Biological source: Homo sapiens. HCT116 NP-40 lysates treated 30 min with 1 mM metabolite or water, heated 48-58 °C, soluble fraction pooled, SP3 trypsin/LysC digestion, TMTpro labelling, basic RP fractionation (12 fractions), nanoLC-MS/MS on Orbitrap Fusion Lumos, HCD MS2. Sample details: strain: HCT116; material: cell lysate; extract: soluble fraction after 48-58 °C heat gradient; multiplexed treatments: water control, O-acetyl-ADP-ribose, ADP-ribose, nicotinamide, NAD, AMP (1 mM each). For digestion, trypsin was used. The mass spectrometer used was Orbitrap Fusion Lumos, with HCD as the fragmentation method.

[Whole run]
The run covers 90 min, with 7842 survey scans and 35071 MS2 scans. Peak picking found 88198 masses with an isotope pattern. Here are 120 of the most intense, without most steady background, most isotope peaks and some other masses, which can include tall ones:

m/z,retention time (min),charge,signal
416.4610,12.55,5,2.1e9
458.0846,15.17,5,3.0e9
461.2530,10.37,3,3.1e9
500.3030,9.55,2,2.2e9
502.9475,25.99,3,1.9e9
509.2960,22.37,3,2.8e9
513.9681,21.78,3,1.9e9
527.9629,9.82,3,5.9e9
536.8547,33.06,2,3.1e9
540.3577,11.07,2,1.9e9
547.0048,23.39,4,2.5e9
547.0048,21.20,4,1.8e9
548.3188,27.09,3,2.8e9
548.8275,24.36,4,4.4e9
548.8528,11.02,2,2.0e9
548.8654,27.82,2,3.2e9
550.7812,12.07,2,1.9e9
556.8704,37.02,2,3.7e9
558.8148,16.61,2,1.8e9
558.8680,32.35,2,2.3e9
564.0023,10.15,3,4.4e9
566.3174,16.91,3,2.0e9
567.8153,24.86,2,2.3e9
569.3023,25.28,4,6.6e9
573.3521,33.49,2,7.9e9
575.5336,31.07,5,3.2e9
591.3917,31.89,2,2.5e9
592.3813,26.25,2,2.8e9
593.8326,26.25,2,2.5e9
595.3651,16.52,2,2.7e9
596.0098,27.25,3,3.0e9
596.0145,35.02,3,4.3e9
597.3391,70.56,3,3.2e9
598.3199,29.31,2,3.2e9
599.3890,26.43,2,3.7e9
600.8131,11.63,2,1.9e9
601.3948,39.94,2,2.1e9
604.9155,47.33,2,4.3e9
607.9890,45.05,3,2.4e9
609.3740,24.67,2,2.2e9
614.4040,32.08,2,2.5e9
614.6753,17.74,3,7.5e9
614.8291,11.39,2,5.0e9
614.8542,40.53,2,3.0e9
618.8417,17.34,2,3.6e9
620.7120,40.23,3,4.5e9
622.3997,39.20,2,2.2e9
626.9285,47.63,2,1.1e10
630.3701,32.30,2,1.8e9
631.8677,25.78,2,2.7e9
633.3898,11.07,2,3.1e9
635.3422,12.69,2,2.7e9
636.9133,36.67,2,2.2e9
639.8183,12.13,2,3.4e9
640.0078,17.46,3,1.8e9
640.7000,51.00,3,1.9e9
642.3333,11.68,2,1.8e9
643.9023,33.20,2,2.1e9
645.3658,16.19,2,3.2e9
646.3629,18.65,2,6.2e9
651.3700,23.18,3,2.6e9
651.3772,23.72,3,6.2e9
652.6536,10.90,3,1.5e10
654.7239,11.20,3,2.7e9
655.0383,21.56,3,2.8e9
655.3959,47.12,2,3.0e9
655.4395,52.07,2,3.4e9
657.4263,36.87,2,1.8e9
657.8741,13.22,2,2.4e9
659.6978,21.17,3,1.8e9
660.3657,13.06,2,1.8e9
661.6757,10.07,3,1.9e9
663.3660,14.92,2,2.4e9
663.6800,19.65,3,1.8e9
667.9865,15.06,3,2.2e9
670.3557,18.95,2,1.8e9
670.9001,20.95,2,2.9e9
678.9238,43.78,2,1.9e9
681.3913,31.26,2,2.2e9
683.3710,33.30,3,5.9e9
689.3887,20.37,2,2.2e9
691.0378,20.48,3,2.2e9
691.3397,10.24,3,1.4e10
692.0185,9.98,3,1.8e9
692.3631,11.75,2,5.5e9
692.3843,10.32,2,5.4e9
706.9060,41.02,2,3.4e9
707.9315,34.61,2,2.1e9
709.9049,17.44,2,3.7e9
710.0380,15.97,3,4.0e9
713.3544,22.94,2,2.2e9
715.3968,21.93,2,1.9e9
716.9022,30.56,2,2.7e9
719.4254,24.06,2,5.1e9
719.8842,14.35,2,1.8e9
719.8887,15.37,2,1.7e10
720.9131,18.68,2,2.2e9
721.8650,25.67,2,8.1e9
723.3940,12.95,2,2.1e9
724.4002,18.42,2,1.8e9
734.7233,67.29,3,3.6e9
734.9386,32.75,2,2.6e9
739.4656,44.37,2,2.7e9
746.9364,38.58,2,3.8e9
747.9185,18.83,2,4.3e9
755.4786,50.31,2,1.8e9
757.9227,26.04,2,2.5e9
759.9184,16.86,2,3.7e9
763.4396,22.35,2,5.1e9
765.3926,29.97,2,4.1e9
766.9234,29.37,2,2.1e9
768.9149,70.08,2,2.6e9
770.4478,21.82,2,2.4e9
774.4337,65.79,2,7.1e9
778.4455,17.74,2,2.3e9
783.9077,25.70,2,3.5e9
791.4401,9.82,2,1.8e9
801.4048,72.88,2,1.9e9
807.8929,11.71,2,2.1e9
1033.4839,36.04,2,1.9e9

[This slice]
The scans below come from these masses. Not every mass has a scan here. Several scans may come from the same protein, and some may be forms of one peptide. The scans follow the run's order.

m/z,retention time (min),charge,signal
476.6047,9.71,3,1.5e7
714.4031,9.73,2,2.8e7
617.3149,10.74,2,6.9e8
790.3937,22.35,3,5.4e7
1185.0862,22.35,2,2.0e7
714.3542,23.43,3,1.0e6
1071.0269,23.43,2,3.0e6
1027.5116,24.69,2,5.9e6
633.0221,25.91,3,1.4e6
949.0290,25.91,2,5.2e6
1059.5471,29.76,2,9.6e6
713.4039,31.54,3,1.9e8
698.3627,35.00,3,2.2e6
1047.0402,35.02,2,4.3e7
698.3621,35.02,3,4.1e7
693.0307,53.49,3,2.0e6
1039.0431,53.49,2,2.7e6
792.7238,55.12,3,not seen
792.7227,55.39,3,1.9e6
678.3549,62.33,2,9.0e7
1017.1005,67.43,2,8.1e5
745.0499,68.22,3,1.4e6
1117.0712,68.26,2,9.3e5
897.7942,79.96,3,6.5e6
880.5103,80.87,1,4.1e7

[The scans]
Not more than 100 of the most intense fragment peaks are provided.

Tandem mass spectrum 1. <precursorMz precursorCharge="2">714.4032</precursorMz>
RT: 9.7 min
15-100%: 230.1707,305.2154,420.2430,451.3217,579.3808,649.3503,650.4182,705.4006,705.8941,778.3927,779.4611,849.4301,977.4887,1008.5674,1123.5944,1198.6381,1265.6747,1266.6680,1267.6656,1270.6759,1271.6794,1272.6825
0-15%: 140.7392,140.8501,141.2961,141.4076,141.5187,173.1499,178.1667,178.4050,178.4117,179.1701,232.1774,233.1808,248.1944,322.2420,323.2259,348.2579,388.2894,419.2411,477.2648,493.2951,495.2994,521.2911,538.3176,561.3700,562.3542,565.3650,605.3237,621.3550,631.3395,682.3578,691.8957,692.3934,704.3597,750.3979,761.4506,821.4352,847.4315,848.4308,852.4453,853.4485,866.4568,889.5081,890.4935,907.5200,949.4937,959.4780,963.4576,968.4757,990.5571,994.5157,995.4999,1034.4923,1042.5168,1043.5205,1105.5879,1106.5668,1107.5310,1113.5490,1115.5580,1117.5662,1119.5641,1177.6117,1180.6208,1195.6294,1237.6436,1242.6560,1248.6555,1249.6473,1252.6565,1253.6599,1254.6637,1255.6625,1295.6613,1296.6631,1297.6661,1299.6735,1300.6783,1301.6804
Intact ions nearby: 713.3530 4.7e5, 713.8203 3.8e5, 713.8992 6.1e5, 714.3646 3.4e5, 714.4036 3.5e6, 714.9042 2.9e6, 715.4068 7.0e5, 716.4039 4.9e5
Identified fragments: 305.2154 cleaved tag | 420.2430 b1 | 451.3217 y1 | 493.2951 a2 | 521.2911 b2 | 561.3700 y2-H2O | 562.3542 y2-NH3 | 579.3808 y2 | 621.3550 a3 | 631.3395 b3-H2O | 649.3503 b3 | 650.4182 y3 | 705.4006 p-H2O²⁺ | 705.8941 p-NH3²⁺ | 750.3979 a4 | 761.4506 y4-H2O | 778.3927 b4 | 779.4611 y4 | 821.4352 a5 | 849.4301 b5 | 889.5081 y5-H2O | 890.4935 y5-NH3 | 907.5200 y5 | 949.4937 a6 | 959.4780 b6-H2O | 977.4887 b6 | 990.5571 y6-H2O | 1008.5674 y6
Suggested sequence: [TMTpro]-DTQEAQK[TMTpro] (99%)
Source protein: Ras GTPase-activating-like protein IQGAP1 (IQGAP1, P46940)

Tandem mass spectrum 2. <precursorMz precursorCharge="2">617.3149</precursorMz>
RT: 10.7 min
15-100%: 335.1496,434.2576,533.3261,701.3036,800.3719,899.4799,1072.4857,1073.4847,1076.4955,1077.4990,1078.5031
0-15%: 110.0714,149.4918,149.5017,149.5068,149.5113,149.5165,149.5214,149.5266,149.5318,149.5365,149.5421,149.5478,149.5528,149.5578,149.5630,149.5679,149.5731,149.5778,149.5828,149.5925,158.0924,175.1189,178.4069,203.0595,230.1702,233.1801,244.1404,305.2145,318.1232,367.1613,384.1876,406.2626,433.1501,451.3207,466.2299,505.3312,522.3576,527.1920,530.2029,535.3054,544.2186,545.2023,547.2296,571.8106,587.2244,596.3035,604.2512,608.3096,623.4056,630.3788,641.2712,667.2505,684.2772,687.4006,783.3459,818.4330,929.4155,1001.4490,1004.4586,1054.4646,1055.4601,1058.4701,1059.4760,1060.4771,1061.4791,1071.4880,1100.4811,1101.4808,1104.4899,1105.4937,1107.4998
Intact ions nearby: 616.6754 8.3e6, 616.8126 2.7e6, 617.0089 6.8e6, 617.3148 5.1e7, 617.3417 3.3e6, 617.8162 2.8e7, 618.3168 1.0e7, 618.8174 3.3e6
Identified fragments: 158.0924 y1-NH3 | 175.1189 y1 | 305.2145 cleaved tag | 318.1232 y2-NH3 | 335.1496 y2 | 367.1613 int PGPD | 406.2626 a1 | 433.1501 y3-NH3 | 434.2576 b1 | 505.3312 a2 | 527.1920 int PGPDC[Carbamidomethyl] | 530.2029 y4-NH3 | 533.3261 b2 | 547.2296 y4 | 587.2244 y5-NH3 | 604.2512 y5 | 608.3096 p-H2O²⁺ | 630.3788 b3 | 684.2772 y6-NH3 | 687.4006 b4 | 701.3036 y6 | 783.3459 y7-NH3 | 800.3719 y7 | 899.4799 b6
Suggested sequence: [TMTpro]-EVPGPDC[Carbamidomethyl]R (99%)
Source protein: Fascin (FSCN1, Q16658)

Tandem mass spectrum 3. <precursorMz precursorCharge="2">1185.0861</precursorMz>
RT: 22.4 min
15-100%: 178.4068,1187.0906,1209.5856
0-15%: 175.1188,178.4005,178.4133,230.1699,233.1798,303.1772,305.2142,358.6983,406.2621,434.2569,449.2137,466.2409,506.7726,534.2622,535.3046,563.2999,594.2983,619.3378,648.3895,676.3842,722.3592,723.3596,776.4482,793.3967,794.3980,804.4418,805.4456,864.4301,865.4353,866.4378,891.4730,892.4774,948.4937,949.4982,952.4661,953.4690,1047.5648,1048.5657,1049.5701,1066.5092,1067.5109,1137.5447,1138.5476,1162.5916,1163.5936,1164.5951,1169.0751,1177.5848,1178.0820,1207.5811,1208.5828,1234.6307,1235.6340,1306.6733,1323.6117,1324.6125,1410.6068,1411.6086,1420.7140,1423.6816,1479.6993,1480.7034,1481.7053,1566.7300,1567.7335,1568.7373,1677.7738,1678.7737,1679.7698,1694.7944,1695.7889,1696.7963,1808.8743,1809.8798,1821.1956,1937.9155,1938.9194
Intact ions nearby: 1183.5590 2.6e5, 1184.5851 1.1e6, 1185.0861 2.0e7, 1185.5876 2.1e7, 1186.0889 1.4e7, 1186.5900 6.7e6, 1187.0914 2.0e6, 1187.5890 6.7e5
Identified fragments: 175.1188 y1 | 303.1772 y2 | 305.2142 cleaved tag | 406.2621 a1 | 434.2569 b1 | 449.2137 y3-NH3 | 466.2409 y3 | 535.3046 a2 | 563.2999 b2 | 594.2983 y4 | 648.3895 a3 | 676.3842 b3 | 722.3592 y5 | 776.4482 a4 | 793.3967 y6 | 804.4418 b4 | 864.4301 y7 | 891.4730 b5 | 948.4937 b6 | 1047.5648 b7 | 1162.5916 b8 | 1207.5811 y11
Suggested sequence: [TMTpro]-EELQSGVDAANSAAQQYQR (90%)
Source protein: Ras GTPase-activating-like protein IQGAP1 (IQGAP1, P46940)

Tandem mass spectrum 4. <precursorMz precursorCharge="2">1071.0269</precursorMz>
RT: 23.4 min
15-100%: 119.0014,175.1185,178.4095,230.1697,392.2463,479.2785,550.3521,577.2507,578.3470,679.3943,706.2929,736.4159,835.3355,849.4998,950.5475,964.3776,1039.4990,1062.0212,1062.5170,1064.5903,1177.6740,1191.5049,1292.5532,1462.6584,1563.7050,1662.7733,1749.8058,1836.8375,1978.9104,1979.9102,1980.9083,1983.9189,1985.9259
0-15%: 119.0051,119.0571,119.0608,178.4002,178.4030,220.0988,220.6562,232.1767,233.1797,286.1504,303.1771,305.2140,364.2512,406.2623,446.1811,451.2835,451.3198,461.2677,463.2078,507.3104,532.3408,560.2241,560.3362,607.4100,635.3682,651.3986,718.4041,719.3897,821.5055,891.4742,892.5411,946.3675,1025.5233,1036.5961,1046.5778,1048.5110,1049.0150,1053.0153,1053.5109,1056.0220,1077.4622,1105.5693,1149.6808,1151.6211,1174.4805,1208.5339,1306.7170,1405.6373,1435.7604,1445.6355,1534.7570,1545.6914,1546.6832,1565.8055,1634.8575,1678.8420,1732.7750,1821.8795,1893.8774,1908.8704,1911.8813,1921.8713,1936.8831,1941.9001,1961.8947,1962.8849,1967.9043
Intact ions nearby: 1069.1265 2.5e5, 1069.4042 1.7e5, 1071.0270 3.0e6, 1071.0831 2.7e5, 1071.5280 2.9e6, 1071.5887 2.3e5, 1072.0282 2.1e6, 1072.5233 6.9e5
Identified fragments: 175.1185 y1 | 286.1504 y2-NH3 | 303.1771 y2 | 305.2140 cleaved tag | 364.2512 a1 | 392.2463 b1 | 446.1811 y3-NH3 | 451.2835 a2 | 461.2677 b2-H2O | 463.2078 y3 | 479.2785 b2 | 550.3521 a3 | 560.2241 y4-NH3 | 560.3362 b3-H2O | 577.2507 y4 | 578.3470 b3 | 651.3986 a4 | 679.3943 b4 | 706.2929 y5 | 718.4041 b5-H2O | 736.4159 b5 | 821.5055 a6 | 835.3355 y6 | 849.4998 b6 | 946.3675 y7-H2O | 950.5475 b7 | 964.3776 y7 | 1036.5961 a8 | 1046.5778 b8-H2O | 1062.0212 p-H2O²⁺ | 1062.5170 p-NH3²⁺ | 1064.5903 b8 | 1077.4622 y8 | 1149.6808 a9 | 1174.4805 y9-NH3 | 1177.6740 b9 | 1191.5049 y9 | 1292.5532 y10 | 1306.7170 b10 | 1405.6373 y11 | 1435.7604 b11 | 1445.6355 y12-NH3 | 1462.6584 y12 | 1545.6914 y13-H2O | 1546.6832 y13-NH3 | 1563.7050 y13 | 1662.7733 y14 | 1678.8420 b13 | 1732.7750 y15-NH3 | 1749.8058 y15
Suggested sequence: [TMTpro]-SSVTGLTNIEEENC[Carbamidomethyl]QR (99%)
Source protein: Ras GTPase-activating-like protein IQGAP1 (IQGAP1, P46940)

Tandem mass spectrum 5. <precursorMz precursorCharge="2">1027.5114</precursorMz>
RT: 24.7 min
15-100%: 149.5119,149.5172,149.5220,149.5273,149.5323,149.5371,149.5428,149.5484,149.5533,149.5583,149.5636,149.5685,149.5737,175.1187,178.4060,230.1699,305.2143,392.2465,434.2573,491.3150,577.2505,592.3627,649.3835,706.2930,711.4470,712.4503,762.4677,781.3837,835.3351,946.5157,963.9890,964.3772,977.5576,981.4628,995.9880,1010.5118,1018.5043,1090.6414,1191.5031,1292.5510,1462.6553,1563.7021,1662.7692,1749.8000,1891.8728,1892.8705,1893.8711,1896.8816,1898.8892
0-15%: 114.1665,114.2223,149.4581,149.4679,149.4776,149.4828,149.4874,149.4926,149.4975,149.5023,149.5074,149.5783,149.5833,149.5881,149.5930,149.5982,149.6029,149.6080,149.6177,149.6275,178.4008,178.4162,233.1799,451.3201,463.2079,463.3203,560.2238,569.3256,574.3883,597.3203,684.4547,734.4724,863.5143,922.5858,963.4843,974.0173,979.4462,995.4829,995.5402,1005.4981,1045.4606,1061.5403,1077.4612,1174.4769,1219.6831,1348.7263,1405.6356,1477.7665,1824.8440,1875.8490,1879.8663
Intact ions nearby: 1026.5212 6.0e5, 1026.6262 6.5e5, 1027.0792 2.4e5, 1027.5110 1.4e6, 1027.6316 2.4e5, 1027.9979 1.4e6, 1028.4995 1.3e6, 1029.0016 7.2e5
Compared with scan 4, the neutral mass is about 87.03 Da lighter. Recurring here: that scan's y7, y8, y9, y10, y11, y12, y13 and y14. Moved by the same mass: scan 4's b3 to 491.3150 (b2 here), b4 to 592.3627 (b3 here), b5 to 649.3835 (b4 here), b6 to 762.4677 (b5 here), b7 to 863.5143 (b6 here).
Identified fragments: 175.1187 y1 | 305.2143 cleaved tag | 392.2465 b1 | 463.2079 y3 | 463.3203 a2 | 491.3150 b2 | 560.2238 y4-NH3 | 577.2505 y4 | 592.3627 b3 | 649.3835 b4 | 706.2930 y5 | 734.4724 a5 | 762.4677 b5 | 835.3351 y6 | 863.5143 b6 | 964.3772 y7 | 977.5576 b7 | 1018.5043 p-H2O²⁺ | 1077.4612 y8 | 1090.6414 b8 | 1174.4769 y9-NH3 | 1191.5031 y9 | 1219.6831 b9 | 1292.5510 y10 | 1348.7263 b10 | 1405.6356 y11 | 1462.6553 y12 | 1477.7665 b11 | 1563.7021 y13 | 1662.7692 y14
Suggested sequence: [TMTpro]-SVTGLTNIEEENC[Carbamidomethyl]QR (99%)
Source protein: Ras GTPase-activating-like protein IQGAP1 (IQGAP1, P46940)

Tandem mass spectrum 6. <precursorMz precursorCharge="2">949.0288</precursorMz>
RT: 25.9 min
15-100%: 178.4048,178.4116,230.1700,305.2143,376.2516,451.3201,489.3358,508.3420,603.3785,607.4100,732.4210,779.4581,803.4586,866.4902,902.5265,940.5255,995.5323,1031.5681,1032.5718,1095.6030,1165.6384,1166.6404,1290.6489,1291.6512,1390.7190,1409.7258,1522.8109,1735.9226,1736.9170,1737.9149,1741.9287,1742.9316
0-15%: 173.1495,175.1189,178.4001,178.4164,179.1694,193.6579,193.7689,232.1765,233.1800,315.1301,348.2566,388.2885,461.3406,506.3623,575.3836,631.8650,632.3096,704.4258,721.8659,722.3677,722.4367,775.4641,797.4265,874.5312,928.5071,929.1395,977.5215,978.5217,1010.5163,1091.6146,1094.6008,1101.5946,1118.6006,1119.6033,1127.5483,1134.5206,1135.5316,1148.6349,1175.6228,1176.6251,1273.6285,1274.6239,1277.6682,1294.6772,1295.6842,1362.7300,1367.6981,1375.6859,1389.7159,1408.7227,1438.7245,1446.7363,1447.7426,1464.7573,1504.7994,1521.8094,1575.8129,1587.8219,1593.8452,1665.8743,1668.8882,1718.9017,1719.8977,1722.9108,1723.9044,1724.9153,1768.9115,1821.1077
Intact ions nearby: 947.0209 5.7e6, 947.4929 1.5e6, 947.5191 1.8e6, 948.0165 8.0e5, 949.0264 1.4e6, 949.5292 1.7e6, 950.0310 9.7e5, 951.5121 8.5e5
Identified fragments: 305.2143 cleaved tag | 315.1301 int NEA | 348.2566 a1 | 376.2516 b1 | 451.3201 y1 | 461.3406 a2 | 489.3358 b2 | 508.3420 y2 | 575.3836 a3 | 603.3785 b3 | 607.4100 y3 | 704.4258 y4-H2O | 722.4367 y4 | 732.4210 b4 | 775.4641 a5 | 779.4581 y5 | 803.4586 b5 | 866.4902 y6 | 874.5312 a6 | 902.5265 b6 | 977.5215 y7-H2O | 995.5323 y7 | 1031.5681 b7 | 1094.6008 y8 | 1118.6006 b8 | 1165.6384 y9 | 1175.6228 b9 | 1176.6251 b9 isotope | 1273.6285 b10-NH3 | 1290.6489 b10 | 1294.6772 y10 | 1389.7159 b11 | 1390.7190 y11-H2O | 1408.7227 y11 | 1446.7363 b12 | 1521.8094 y12
Suggested sequence: [TMTpro]-AINEAVESGDVGK[TMTpro] (99%)
Source protein: Ras GTPase-activating-like protein IQGAP1 (IQGAP1, P46940)

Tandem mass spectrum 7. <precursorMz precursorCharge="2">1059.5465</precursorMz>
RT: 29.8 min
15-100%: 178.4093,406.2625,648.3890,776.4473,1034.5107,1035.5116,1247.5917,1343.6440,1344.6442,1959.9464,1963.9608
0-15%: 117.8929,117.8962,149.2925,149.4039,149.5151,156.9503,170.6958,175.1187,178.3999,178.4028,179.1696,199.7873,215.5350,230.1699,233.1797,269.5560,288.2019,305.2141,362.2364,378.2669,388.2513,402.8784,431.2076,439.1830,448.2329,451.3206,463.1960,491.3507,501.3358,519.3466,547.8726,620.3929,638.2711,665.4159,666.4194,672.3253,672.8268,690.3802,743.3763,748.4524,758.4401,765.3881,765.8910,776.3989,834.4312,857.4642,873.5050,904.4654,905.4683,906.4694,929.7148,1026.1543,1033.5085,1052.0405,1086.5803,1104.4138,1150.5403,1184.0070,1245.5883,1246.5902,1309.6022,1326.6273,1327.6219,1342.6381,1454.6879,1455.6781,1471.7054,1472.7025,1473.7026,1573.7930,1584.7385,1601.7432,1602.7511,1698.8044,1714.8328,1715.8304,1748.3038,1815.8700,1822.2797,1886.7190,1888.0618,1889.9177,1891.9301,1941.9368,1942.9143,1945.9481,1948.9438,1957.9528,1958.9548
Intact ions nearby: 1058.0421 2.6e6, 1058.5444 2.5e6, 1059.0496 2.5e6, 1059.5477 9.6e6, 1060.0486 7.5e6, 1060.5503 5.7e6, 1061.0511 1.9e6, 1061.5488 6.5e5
Identified fragments: 175.1187 y1 | 288.2019 y2 | 305.2141 cleaved tag | 378.2669 a1 | 406.2625 b1 | 431.2076 y3-NH3 | 448.2329 y3 | 491.3507 a2 | 501.3358 b2-H2O | 519.3466 b2 | 620.3929 a3 | 648.3890 b3 | 748.4524 a4 | 758.4401 b4-H2O | 776.4473 b4 | 873.5050 b5 | 904.4654 y9 | 1033.5085 y10 | 1245.5883 y12 | 1342.6381 y13
Suggested sequence: [TMTpro]-TLEQPPDEAGSAAVC[Carbamidomethyl]LR (99%)
Source protein: Fascin (FSCN1, Q16658)

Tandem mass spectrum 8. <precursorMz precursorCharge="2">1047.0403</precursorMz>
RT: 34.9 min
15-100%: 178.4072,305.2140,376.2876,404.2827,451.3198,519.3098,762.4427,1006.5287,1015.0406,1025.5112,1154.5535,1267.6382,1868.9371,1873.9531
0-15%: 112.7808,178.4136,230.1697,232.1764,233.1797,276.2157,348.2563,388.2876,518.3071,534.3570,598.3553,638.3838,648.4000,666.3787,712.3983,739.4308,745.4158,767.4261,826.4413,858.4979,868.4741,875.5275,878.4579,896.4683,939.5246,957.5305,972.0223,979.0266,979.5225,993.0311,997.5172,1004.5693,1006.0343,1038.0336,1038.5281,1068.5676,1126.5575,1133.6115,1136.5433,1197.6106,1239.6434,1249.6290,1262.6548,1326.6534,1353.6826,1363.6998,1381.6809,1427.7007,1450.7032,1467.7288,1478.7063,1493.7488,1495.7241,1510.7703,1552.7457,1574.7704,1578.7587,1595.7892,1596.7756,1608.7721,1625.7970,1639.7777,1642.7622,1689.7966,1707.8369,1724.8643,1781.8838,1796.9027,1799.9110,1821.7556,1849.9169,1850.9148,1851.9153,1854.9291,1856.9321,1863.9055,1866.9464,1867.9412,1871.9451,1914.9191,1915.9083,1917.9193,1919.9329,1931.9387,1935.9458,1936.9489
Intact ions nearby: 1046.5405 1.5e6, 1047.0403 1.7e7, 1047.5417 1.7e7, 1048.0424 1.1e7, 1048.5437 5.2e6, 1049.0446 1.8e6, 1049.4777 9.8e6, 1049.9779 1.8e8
Identified fragments: 305.2140 cleaved tag | 376.2876 a1 | 404.2827 b1 | 451.3198 y1 | 519.3098 b2 | 534.3570 y2-CH4SO | 598.3553 y2 | 638.3838 a3 | 648.4000 y3-CH4SO | 666.3787 b3 | 712.3983 y3 | 739.4308 a4 | 762.4427 y4-CH4SO | 767.4261 b4 | 826.4413 y4 | 868.4741 a5 | 875.5275 y5-CH4SO | 878.4579 b5-H2O | 896.4683 b5 | 939.5246 y5 | 997.5172 a6 | 1004.5693 y6-CH4SO | 1015.0406 p-CH4SO²⁺ | 1025.5112 b6 | 1038.0336 p-H2O²⁺ | 1038.5281 p-NH3²⁺ | 1068.5676 y6 | 1126.5575 a7 | 1133.6115 y7-CH4SO | 1136.5433 b7-H2O | 1154.5535 b7 | 1197.6106 y7 | 1239.6434 a8 | 1249.6290 b8-H2O | 1262.6548 y8-CH4SO | 1267.6382 b8 | 1326.6534 y8 | 1353.6826 a9 | 1363.6998 y9-CH4SO | 1381.6809 b9 | 1427.7007 y9 | 1467.7288 a10 | 1478.7063 b10-NH3 | 1495.7241 b10 | 1510.7703 y10-CH4SO | 1574.7704 y10 | 1578.7587 b11-CH4SO | 1625.7970 y11-CH4SO | 1642.7622 b11 | 1689.7966 y11
Suggested sequence: [TMTpro]-VDFTEEEINNM[Oxidation]K[TMTpro] (99%)
Source protein: Ras GTPase-activating-like protein IQGAP1 (IQGAP1, P46940)

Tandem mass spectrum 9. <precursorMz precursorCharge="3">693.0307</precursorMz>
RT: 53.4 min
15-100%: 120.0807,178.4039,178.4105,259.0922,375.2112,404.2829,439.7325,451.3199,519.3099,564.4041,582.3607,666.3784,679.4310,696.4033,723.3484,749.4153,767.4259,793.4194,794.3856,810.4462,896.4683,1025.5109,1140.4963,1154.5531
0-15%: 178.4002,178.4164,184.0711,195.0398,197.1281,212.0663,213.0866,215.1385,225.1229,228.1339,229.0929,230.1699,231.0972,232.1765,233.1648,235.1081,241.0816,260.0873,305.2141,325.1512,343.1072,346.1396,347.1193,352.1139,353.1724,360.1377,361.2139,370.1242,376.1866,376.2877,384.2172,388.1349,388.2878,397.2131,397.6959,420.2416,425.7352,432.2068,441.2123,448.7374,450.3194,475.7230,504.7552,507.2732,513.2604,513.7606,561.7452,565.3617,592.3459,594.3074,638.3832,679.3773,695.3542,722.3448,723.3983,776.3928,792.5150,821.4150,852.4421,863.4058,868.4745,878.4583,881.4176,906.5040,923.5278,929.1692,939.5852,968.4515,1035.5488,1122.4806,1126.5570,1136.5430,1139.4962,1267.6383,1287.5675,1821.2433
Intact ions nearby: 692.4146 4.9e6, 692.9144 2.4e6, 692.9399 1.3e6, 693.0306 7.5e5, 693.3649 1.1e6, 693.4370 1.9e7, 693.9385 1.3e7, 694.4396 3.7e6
Relative to scan 8, this peptide measures about 16.00 Da lighter. The peaks in common include scan 8's b2, b3, b4, b5, b6, b7, b8 and y1. Shifted by that mass: scan 8's y2 to 582.3607, y3 to 696.4033, y4 to 810.4462, y5 to 923.5278.
Identified fragments: 120.0807 immonium F | 213.0866 int TE-H2O | 228.1339 int IN | 229.0929 int NN | 231.0972 int TE | 241.0816 int EE-H2O | 259.0922 int EE | 305.2141 cleaved tag | 360.1377 int TEE | 370.1242 int EEE-H2O | 376.2877 a1 | 388.1349 int EEE | 397.2131 y4-NH3²⁺ | 404.2829 b1 | 451.3199 y1 | 519.3099 b2 | 582.3607 y2 | 638.3832 a3 | 666.3784 b3 | 679.3773 y3-NH3 | 696.4033 y3 | 749.4153 b4-H2O | 767.4259 b4 | 793.4194 y4-NH3 | 810.4462 y4 | 868.4745 a5 | 878.4583 b5-H2O | 896.4683 b5 | 906.5040 y5-NH3 | 923.5278 y5 | 1025.5109 b6 | 1035.5488 y6-NH3 | 1126.5570 a7 | 1136.5430 b7-H2O | 1154.5531 b7 | 1267.6383 b8
Suggested sequence: [TMTpro]-VDFTEEEINNMK[TMTpro] (99%)
Source protein: Ras GTPase-activating-like protein IQGAP1 (IQGAP1, P46940)

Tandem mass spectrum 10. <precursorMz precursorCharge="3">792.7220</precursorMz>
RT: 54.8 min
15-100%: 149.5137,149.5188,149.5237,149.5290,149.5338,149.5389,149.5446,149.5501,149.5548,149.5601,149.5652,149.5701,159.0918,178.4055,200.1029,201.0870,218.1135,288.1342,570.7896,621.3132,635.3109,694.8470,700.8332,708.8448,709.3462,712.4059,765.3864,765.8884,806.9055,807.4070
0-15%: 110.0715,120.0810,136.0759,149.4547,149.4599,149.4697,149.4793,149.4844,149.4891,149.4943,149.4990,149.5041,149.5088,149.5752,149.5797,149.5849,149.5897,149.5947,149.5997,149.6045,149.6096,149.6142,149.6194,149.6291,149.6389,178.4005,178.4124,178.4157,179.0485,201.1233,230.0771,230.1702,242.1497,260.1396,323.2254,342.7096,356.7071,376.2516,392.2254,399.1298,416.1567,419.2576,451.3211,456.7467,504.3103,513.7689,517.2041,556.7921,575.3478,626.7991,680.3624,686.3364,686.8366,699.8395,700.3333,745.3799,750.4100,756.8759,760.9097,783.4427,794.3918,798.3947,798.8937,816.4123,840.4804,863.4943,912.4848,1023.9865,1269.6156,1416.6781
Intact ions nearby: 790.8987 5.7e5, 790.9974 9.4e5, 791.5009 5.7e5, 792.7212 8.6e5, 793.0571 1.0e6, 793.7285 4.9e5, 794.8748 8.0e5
Identified fragments: 110.0715 immonium H | 120.0810 immonium F | 159.0918 immonium W | 200.1029 y2-H2O | 201.0870 y2-NH3 | 218.1135 y2 | 356.7071 b4²⁺ | 376.2516 b1 | 392.2254 b5²⁺ | 416.1567 int WND | 456.7467 b6²⁺ | 504.3103 b2 | 513.7689 b7²⁺ | 517.2041 int TWND | 570.7896 b8²⁺ | 575.3478 b3 | 626.7991 b9-NH3²⁺ | 635.3109 b9²⁺ | 699.8395 b10-H2O²⁺ | 700.3333 b10-NH3²⁺ | 700.8332 b10-NH3²⁺ isotope | 708.8448 b10²⁺ | 709.3462 b10²⁺ isotope | 712.4059 b4 | 756.8759 b11-NH3²⁺ | 765.3864 b11²⁺ | 765.8884 b11²⁺ isotope | 783.4427 b5 | 806.9055 b12-H2O²⁺ | 807.4070 b12-H2O²⁺ isotope | 912.4848 b6 | 1269.6156 b9 | 1416.6781 b10
Suggested sequence: [TMTpro]-AQAHAENNEFITWNDIQA (99%)
Source protein: Ras GTPase-activating-like protein IQGAP1 (IQGAP1, P46940)

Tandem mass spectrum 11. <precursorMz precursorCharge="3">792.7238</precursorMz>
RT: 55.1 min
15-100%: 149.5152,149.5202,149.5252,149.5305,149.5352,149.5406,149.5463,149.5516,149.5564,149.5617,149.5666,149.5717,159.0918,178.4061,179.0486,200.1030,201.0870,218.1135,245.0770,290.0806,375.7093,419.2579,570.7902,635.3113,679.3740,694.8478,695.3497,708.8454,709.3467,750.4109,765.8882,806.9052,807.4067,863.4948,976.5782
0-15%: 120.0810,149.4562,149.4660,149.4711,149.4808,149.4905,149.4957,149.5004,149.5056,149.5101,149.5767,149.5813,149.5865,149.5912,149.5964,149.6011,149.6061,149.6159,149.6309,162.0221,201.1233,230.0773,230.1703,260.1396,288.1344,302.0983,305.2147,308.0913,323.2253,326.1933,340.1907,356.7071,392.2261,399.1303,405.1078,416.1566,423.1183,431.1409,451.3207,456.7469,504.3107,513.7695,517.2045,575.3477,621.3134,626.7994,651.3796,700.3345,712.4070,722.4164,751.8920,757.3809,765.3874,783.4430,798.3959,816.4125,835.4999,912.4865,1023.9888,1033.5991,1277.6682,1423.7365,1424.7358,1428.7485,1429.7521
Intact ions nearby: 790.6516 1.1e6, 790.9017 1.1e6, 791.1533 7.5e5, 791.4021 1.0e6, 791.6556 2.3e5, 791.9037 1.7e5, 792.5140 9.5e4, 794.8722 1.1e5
The same precursor as scan 10 and at about the same time. The peaks in common include that scan's b6, b6²⁺, b7²⁺, b8²⁺, b9²⁺, b10²⁺, b11²⁺ and y2.
Identified fragments: 120.0810 immonium F | 159.0918 immonium W | 200.1030 y2-H2O | 201.0870 y2-NH3 | 218.1135 y2 | 305.2147 cleaved tag | 356.7071 b4²⁺ | 392.2261 b5²⁺ | 416.1566 int WND | 456.7469 b6²⁺ | 504.3107 b2 | 513.7695 b7²⁺ | 517.2045 int TWND | 570.7902 b8²⁺ | 575.3477 b3 | 626.7994 b9-NH3²⁺ | 635.3113 b9²⁺ | 700.3345 b10-NH3²⁺ | 708.8454 b10²⁺ | 709.3467 b10²⁺ isotope | 712.4070 b4 | 765.3874 b11²⁺ | 783.4430 b5 | 806.9052 b12-H2O²⁺ | 807.4067 b12-H2O²⁺ isotope | 912.4865 b6
Suggested sequence: [TMTpro]-AQAHAENNEFITWNDIQA (99%)
Source protein: Ras GTPase-activating-like protein IQGAP1 (IQGAP1, P46940)

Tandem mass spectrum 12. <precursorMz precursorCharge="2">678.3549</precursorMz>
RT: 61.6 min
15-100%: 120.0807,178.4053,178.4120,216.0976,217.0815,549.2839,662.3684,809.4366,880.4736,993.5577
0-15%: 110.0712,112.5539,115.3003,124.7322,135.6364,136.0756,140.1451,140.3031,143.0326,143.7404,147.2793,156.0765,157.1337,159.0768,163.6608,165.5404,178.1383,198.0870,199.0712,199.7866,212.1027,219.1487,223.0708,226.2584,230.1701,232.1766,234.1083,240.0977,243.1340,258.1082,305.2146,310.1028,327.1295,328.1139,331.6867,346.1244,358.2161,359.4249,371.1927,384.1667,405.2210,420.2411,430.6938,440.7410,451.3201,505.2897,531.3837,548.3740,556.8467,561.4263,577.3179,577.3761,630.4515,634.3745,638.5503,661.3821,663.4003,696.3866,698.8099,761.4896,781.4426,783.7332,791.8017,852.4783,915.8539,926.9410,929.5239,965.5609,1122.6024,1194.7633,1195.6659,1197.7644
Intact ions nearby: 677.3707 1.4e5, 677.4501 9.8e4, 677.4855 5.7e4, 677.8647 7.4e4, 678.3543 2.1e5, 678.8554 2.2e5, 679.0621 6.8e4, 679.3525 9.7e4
Identified fragments: 120.0807 immonium F | 216.0976 y2-H2O | 217.0815 y2-NH3 | 234.1083 y2 | 240.0977 int EQ-H2O | 243.1340 int EL | 258.1082 int EQ | 305.2146 cleaved tag | 346.1244 y3-NH3 | 371.1927 int LEQ | 420.2411 b1 | 549.2839 b2 | 634.3745 a3 | 662.3684 b3 | 781.4426 a4 | 809.4366 b4 | 852.4783 a5 | 880.4736 b5 | 965.5609 a6 | 993.5577 b6 | 1122.6024 b7
Suggested sequence: [TMTpro]-DELFALEQS (99%)
Source protein: Fascin (FSCN1, Q16658)

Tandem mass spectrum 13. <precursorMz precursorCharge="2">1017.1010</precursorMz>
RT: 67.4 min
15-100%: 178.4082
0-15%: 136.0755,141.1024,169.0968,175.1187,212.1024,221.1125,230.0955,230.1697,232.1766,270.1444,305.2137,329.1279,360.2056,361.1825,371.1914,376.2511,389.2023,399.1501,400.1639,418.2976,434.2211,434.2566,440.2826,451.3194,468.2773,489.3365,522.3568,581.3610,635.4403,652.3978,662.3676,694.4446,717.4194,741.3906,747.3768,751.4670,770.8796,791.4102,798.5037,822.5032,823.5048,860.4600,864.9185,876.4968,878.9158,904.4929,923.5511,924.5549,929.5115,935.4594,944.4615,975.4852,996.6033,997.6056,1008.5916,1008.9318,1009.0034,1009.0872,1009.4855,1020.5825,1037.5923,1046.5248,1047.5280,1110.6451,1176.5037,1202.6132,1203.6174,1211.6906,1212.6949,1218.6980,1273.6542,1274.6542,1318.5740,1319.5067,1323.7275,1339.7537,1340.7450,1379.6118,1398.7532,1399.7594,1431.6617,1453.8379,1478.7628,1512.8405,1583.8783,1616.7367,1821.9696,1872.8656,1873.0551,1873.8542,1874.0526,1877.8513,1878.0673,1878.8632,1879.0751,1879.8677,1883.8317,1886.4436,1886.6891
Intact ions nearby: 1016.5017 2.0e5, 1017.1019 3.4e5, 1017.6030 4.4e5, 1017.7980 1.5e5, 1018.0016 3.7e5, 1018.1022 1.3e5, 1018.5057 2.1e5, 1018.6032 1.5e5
Identified fragments: 136.0755 immonium Y | 305.2137 cleaved tag | 440.2826 a1 | 451.3194 y1 | 468.2773 b1 | 522.3568 y2 | 581.3610 b2 | 635.4403 y3 | 694.4446 b3 | 798.5037 y4 | 822.5032 b4 | 823.5048 b4 isotope | 923.5511 b5 | 996.6033 y6 | 997.6056 y6 isotope | 1008.5916 p-NH3²⁺ | 1009.0872 p-NH3²⁺ isotope | 1037.5923 b6 | 1110.6451 y7 | 1211.6906 y8 | 1212.6949 y8 isotope | 1339.7537 y9 | 1398.7532 b9 | 1399.7594 b9 isotope
Suggested sequence: [TMTpro]-YLLQTNPTYLAK[TMTpro] (99%)
Source protein: Ras GTPase-activating-like protein IQGAP1 (IQGAP1, P46940)

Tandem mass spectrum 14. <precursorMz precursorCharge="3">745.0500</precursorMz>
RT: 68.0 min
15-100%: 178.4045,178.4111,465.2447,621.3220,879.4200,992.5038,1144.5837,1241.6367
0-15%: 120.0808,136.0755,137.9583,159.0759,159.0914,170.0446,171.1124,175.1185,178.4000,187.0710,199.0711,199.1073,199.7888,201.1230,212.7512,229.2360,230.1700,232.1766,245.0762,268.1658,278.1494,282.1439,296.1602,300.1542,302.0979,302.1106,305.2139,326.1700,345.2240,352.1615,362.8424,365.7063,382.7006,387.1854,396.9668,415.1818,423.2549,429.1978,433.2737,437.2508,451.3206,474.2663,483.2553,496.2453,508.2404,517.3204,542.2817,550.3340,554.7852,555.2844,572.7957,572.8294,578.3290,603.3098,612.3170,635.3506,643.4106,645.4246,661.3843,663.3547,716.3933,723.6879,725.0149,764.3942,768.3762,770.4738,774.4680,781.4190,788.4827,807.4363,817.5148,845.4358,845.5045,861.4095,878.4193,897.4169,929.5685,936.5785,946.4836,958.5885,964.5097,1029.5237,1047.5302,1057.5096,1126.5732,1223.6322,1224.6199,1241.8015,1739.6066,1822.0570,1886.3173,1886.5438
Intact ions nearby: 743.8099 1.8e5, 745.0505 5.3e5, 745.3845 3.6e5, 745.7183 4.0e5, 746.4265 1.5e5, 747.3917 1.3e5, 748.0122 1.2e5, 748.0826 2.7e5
Identified fragments: 159.0759 int GE-CO | 171.1124 int LG | 175.1185 y1 | 187.0710 int GE | 199.1073 int PT | 245.0762 int ED | 278.1494 int PPT-H2O | 282.1439 int LGE-H2O | 296.1602 int PPT | 300.1542 int LGE | 302.0979 int GED | 305.2139 cleaved tag | 326.1700 int DLP | 345.2240 y3 | 415.1818 int LGED | 429.1978 int PTTE | 437.2508 a1 | 465.2447 b1 | 474.2663 y4 | 542.2817 int PTTEL | 550.3340 a2 | 572.7957 y10²⁺ | 578.3290 b2 | 603.3098 y5 | 612.3170 y11-H2O²⁺ | 621.3220 y11²⁺ | 635.3506 b3 | 716.3933 y6 | 764.3942 b4 | 845.4358 y7 | 861.4095 b5-H2O | 879.4200 b5 | 946.4836 y8 | 964.5097 a6 | 992.5038 b6 | 1029.5237 y9-H2O | 1047.5302 y9 | 1126.5732 y10-H2O | 1144.5837 y10 | 1223.6322 y11-H2O | 1224.6199 y11-NH3 | 1241.6367 y11
Suggested sequence: [TMTpro]-C[Carbamidomethyl]LGEDLPPTTELEEGLR (99%)
Source protein: Ras GTPase-activating-like protein IQGAP1 (IQGAP1, P46940)

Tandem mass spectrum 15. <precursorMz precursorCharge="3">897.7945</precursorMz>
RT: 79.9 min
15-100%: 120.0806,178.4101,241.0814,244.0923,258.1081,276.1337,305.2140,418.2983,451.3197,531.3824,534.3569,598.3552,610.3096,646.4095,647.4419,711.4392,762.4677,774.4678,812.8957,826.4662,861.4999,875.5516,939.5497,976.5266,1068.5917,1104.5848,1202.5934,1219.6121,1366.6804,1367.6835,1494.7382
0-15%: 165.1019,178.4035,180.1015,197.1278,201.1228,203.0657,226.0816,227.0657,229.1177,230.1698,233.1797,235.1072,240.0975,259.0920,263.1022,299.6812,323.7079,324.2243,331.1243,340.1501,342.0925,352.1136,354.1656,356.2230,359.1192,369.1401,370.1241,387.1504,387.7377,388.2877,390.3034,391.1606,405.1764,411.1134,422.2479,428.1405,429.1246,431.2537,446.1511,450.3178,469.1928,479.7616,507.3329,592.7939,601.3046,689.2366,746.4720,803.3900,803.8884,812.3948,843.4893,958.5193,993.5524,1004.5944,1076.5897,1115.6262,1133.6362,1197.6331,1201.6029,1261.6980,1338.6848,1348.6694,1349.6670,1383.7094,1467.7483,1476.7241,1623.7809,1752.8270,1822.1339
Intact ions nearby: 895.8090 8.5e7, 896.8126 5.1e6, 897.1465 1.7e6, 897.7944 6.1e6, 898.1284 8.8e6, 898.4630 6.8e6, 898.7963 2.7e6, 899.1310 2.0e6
Identified fragments: 120.0806 immonium F | 201.1228 int LD-CO | 203.0657 int SD | 229.1177 int LD | 235.1072 int DF-CO | 240.0975 int QE-H2O | 241.0814 int EE-H2O | 244.0923 int DQ | 258.1081 int QE | 259.0920 int EE | 263.1022 int DF | 276.1337 int FQ | 299.6812 y2²⁺ | 305.2140 cleaved tag | 324.2243 y3-CH4SO²⁺ | 331.1243 int DQS | 356.2230 y3²⁺ | 359.1192 int DQD | 369.1401 int QEE-H2O | 387.1504 int QEE | 390.3034 a1 | 391.1606 int QDF | 405.1764 int FQE | 418.2983 b1 | 446.1511 int DQSD | 451.3197 y1 | 531.3824 b2 | 534.3569 y2-CH4SO | 598.3552 y2 | 646.4095 b3 | 647.4419 y3-CH4SO | 711.4392 y3 | 746.4720 a4 | 762.4677 y4-CH4SO | 774.4678 b4 | 826.4662 y4 | 843.4893 b5-H2O | 861.4999 b5 | 875.5516 y5-CH4SO | 939.5497 y5 | 958.5193 b6-H2O | 976.5266 b6 | 1004.5944 y6-CH4SO | 1068.5917 y6 | 1076.5897 a7 | 1104.5848 b7 | 1133.6362 y7-CH4SO | 1197.6331 y7 | 1201.6029 b8-H2O | 1202.5934 b8-NH3 | 1219.6121 b8 | 1261.6980 y8-CH4SO | 1338.6848 a9 | 1348.6694 b9-H2O | 1349.6670 b9-H2O isotope | 1366.6804 b9 | 1367.6835 b9 isotope | 1476.7241 b10-H2O | 1494.7382 b10 | 1623.7809 b11 | 1752.8270 b12
Suggested sequence: [TMTpro]-LLDQSDQDFQEELDLM[Oxidation]K[TMTpro] (99%)
Source protein: Ras GTPase-activating-like protein IQGAP1 (IQGAP1, P46940)

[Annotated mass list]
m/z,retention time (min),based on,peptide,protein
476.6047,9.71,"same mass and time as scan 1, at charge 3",[TMTpro]-DTQEAQK[TMTpro],IQGAP1
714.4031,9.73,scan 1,[TMTpro]-DTQEAQK[TMTpro],IQGAP1
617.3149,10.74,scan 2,[TMTpro]-EVPGPDC[Carbamidomethyl]R,FSCN1
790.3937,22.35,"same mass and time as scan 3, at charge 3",[TMTpro]-EELQSGVDAANSAAQQYQR,IQGAP1
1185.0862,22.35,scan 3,[TMTpro]-EELQSGVDAANSAAQQYQR,IQGAP1
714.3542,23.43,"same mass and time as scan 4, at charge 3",[TMTpro]-SSVTGLTNIEEENC[Carbamidomethyl]QR,IQGAP1
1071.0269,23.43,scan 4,[TMTpro]-SSVTGLTNIEEENC[Carbamidomethyl]QR,IQGAP1
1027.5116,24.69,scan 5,[TMTpro]-SVTGLTNIEEENC[Carbamidomethyl]QR,IQGAP1
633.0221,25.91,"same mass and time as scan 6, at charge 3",[TMTpro]-AINEAVESGDVGK[TMTpro],IQGAP1
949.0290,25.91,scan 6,[TMTpro]-AINEAVESGDVGK[TMTpro],IQGAP1
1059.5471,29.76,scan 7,[TMTpro]-TLEQPPDEAGSAAVC[Carbamidomethyl]LR,FSCN1
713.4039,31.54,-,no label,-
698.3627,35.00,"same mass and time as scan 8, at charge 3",[TMTpro]-VDFTEEEINNM[Oxidation]K[TMTpro],IQGAP1
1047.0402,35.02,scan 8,[TMTpro]-VDFTEEEINNM[Oxidation]K[TMTpro],IQGAP1
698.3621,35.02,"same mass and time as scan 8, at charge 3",[TMTpro]-VDFTEEEINNM[Oxidation]K[TMTpro],IQGAP1
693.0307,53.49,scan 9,[TMTpro]-VDFTEEEINNMK[TMTpro],IQGAP1
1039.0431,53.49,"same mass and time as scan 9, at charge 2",[TMTpro]-VDFTEEEINNMK[TMTpro],IQGAP1
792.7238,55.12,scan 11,[TMTpro]-AQAHAENNEFITWNDIQA,IQGAP1
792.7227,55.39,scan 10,[TMTpro]-AQAHAENNEFITWNDIQA,IQGAP1
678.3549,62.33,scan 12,[TMTpro]-DELFALEQS,FSCN1
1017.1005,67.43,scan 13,[TMTpro]-YLLQTNPTYLAK[TMTpro],IQGAP1
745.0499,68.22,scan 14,[TMTpro]-C[Carbamidomethyl]LGEDLPPTTELEEGLR,IQGAP1
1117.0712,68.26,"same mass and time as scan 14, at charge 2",[TMTpro]-C[Carbamidomethyl]LGEDLPPTTELEEGLR,IQGAP1
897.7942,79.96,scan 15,[TMTpro]-LLDQSDQDFQEELDLM[Oxidation]K[TMTpro],IQGAP1
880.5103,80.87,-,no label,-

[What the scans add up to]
- Scans 1, 3, 4, 5, 6, 8, 9, 10, 11, 13, 14 and 15: 10 peptides of Ras GTPase-activating-like protein IQGAP1 (IQGAP1, P46940). These scans cover residues 57-73, 175-186, 369-387, 481-496, 506-523, 616-622, 629-641, 875-891 and 977-988 of its 1657 residues.
- Scans 2, 7 and 12: 3 peptides of Fascin (FSCN1, Q16658). These scans cover residues 47-63, 83-90 and 251-259 of its 493 residues.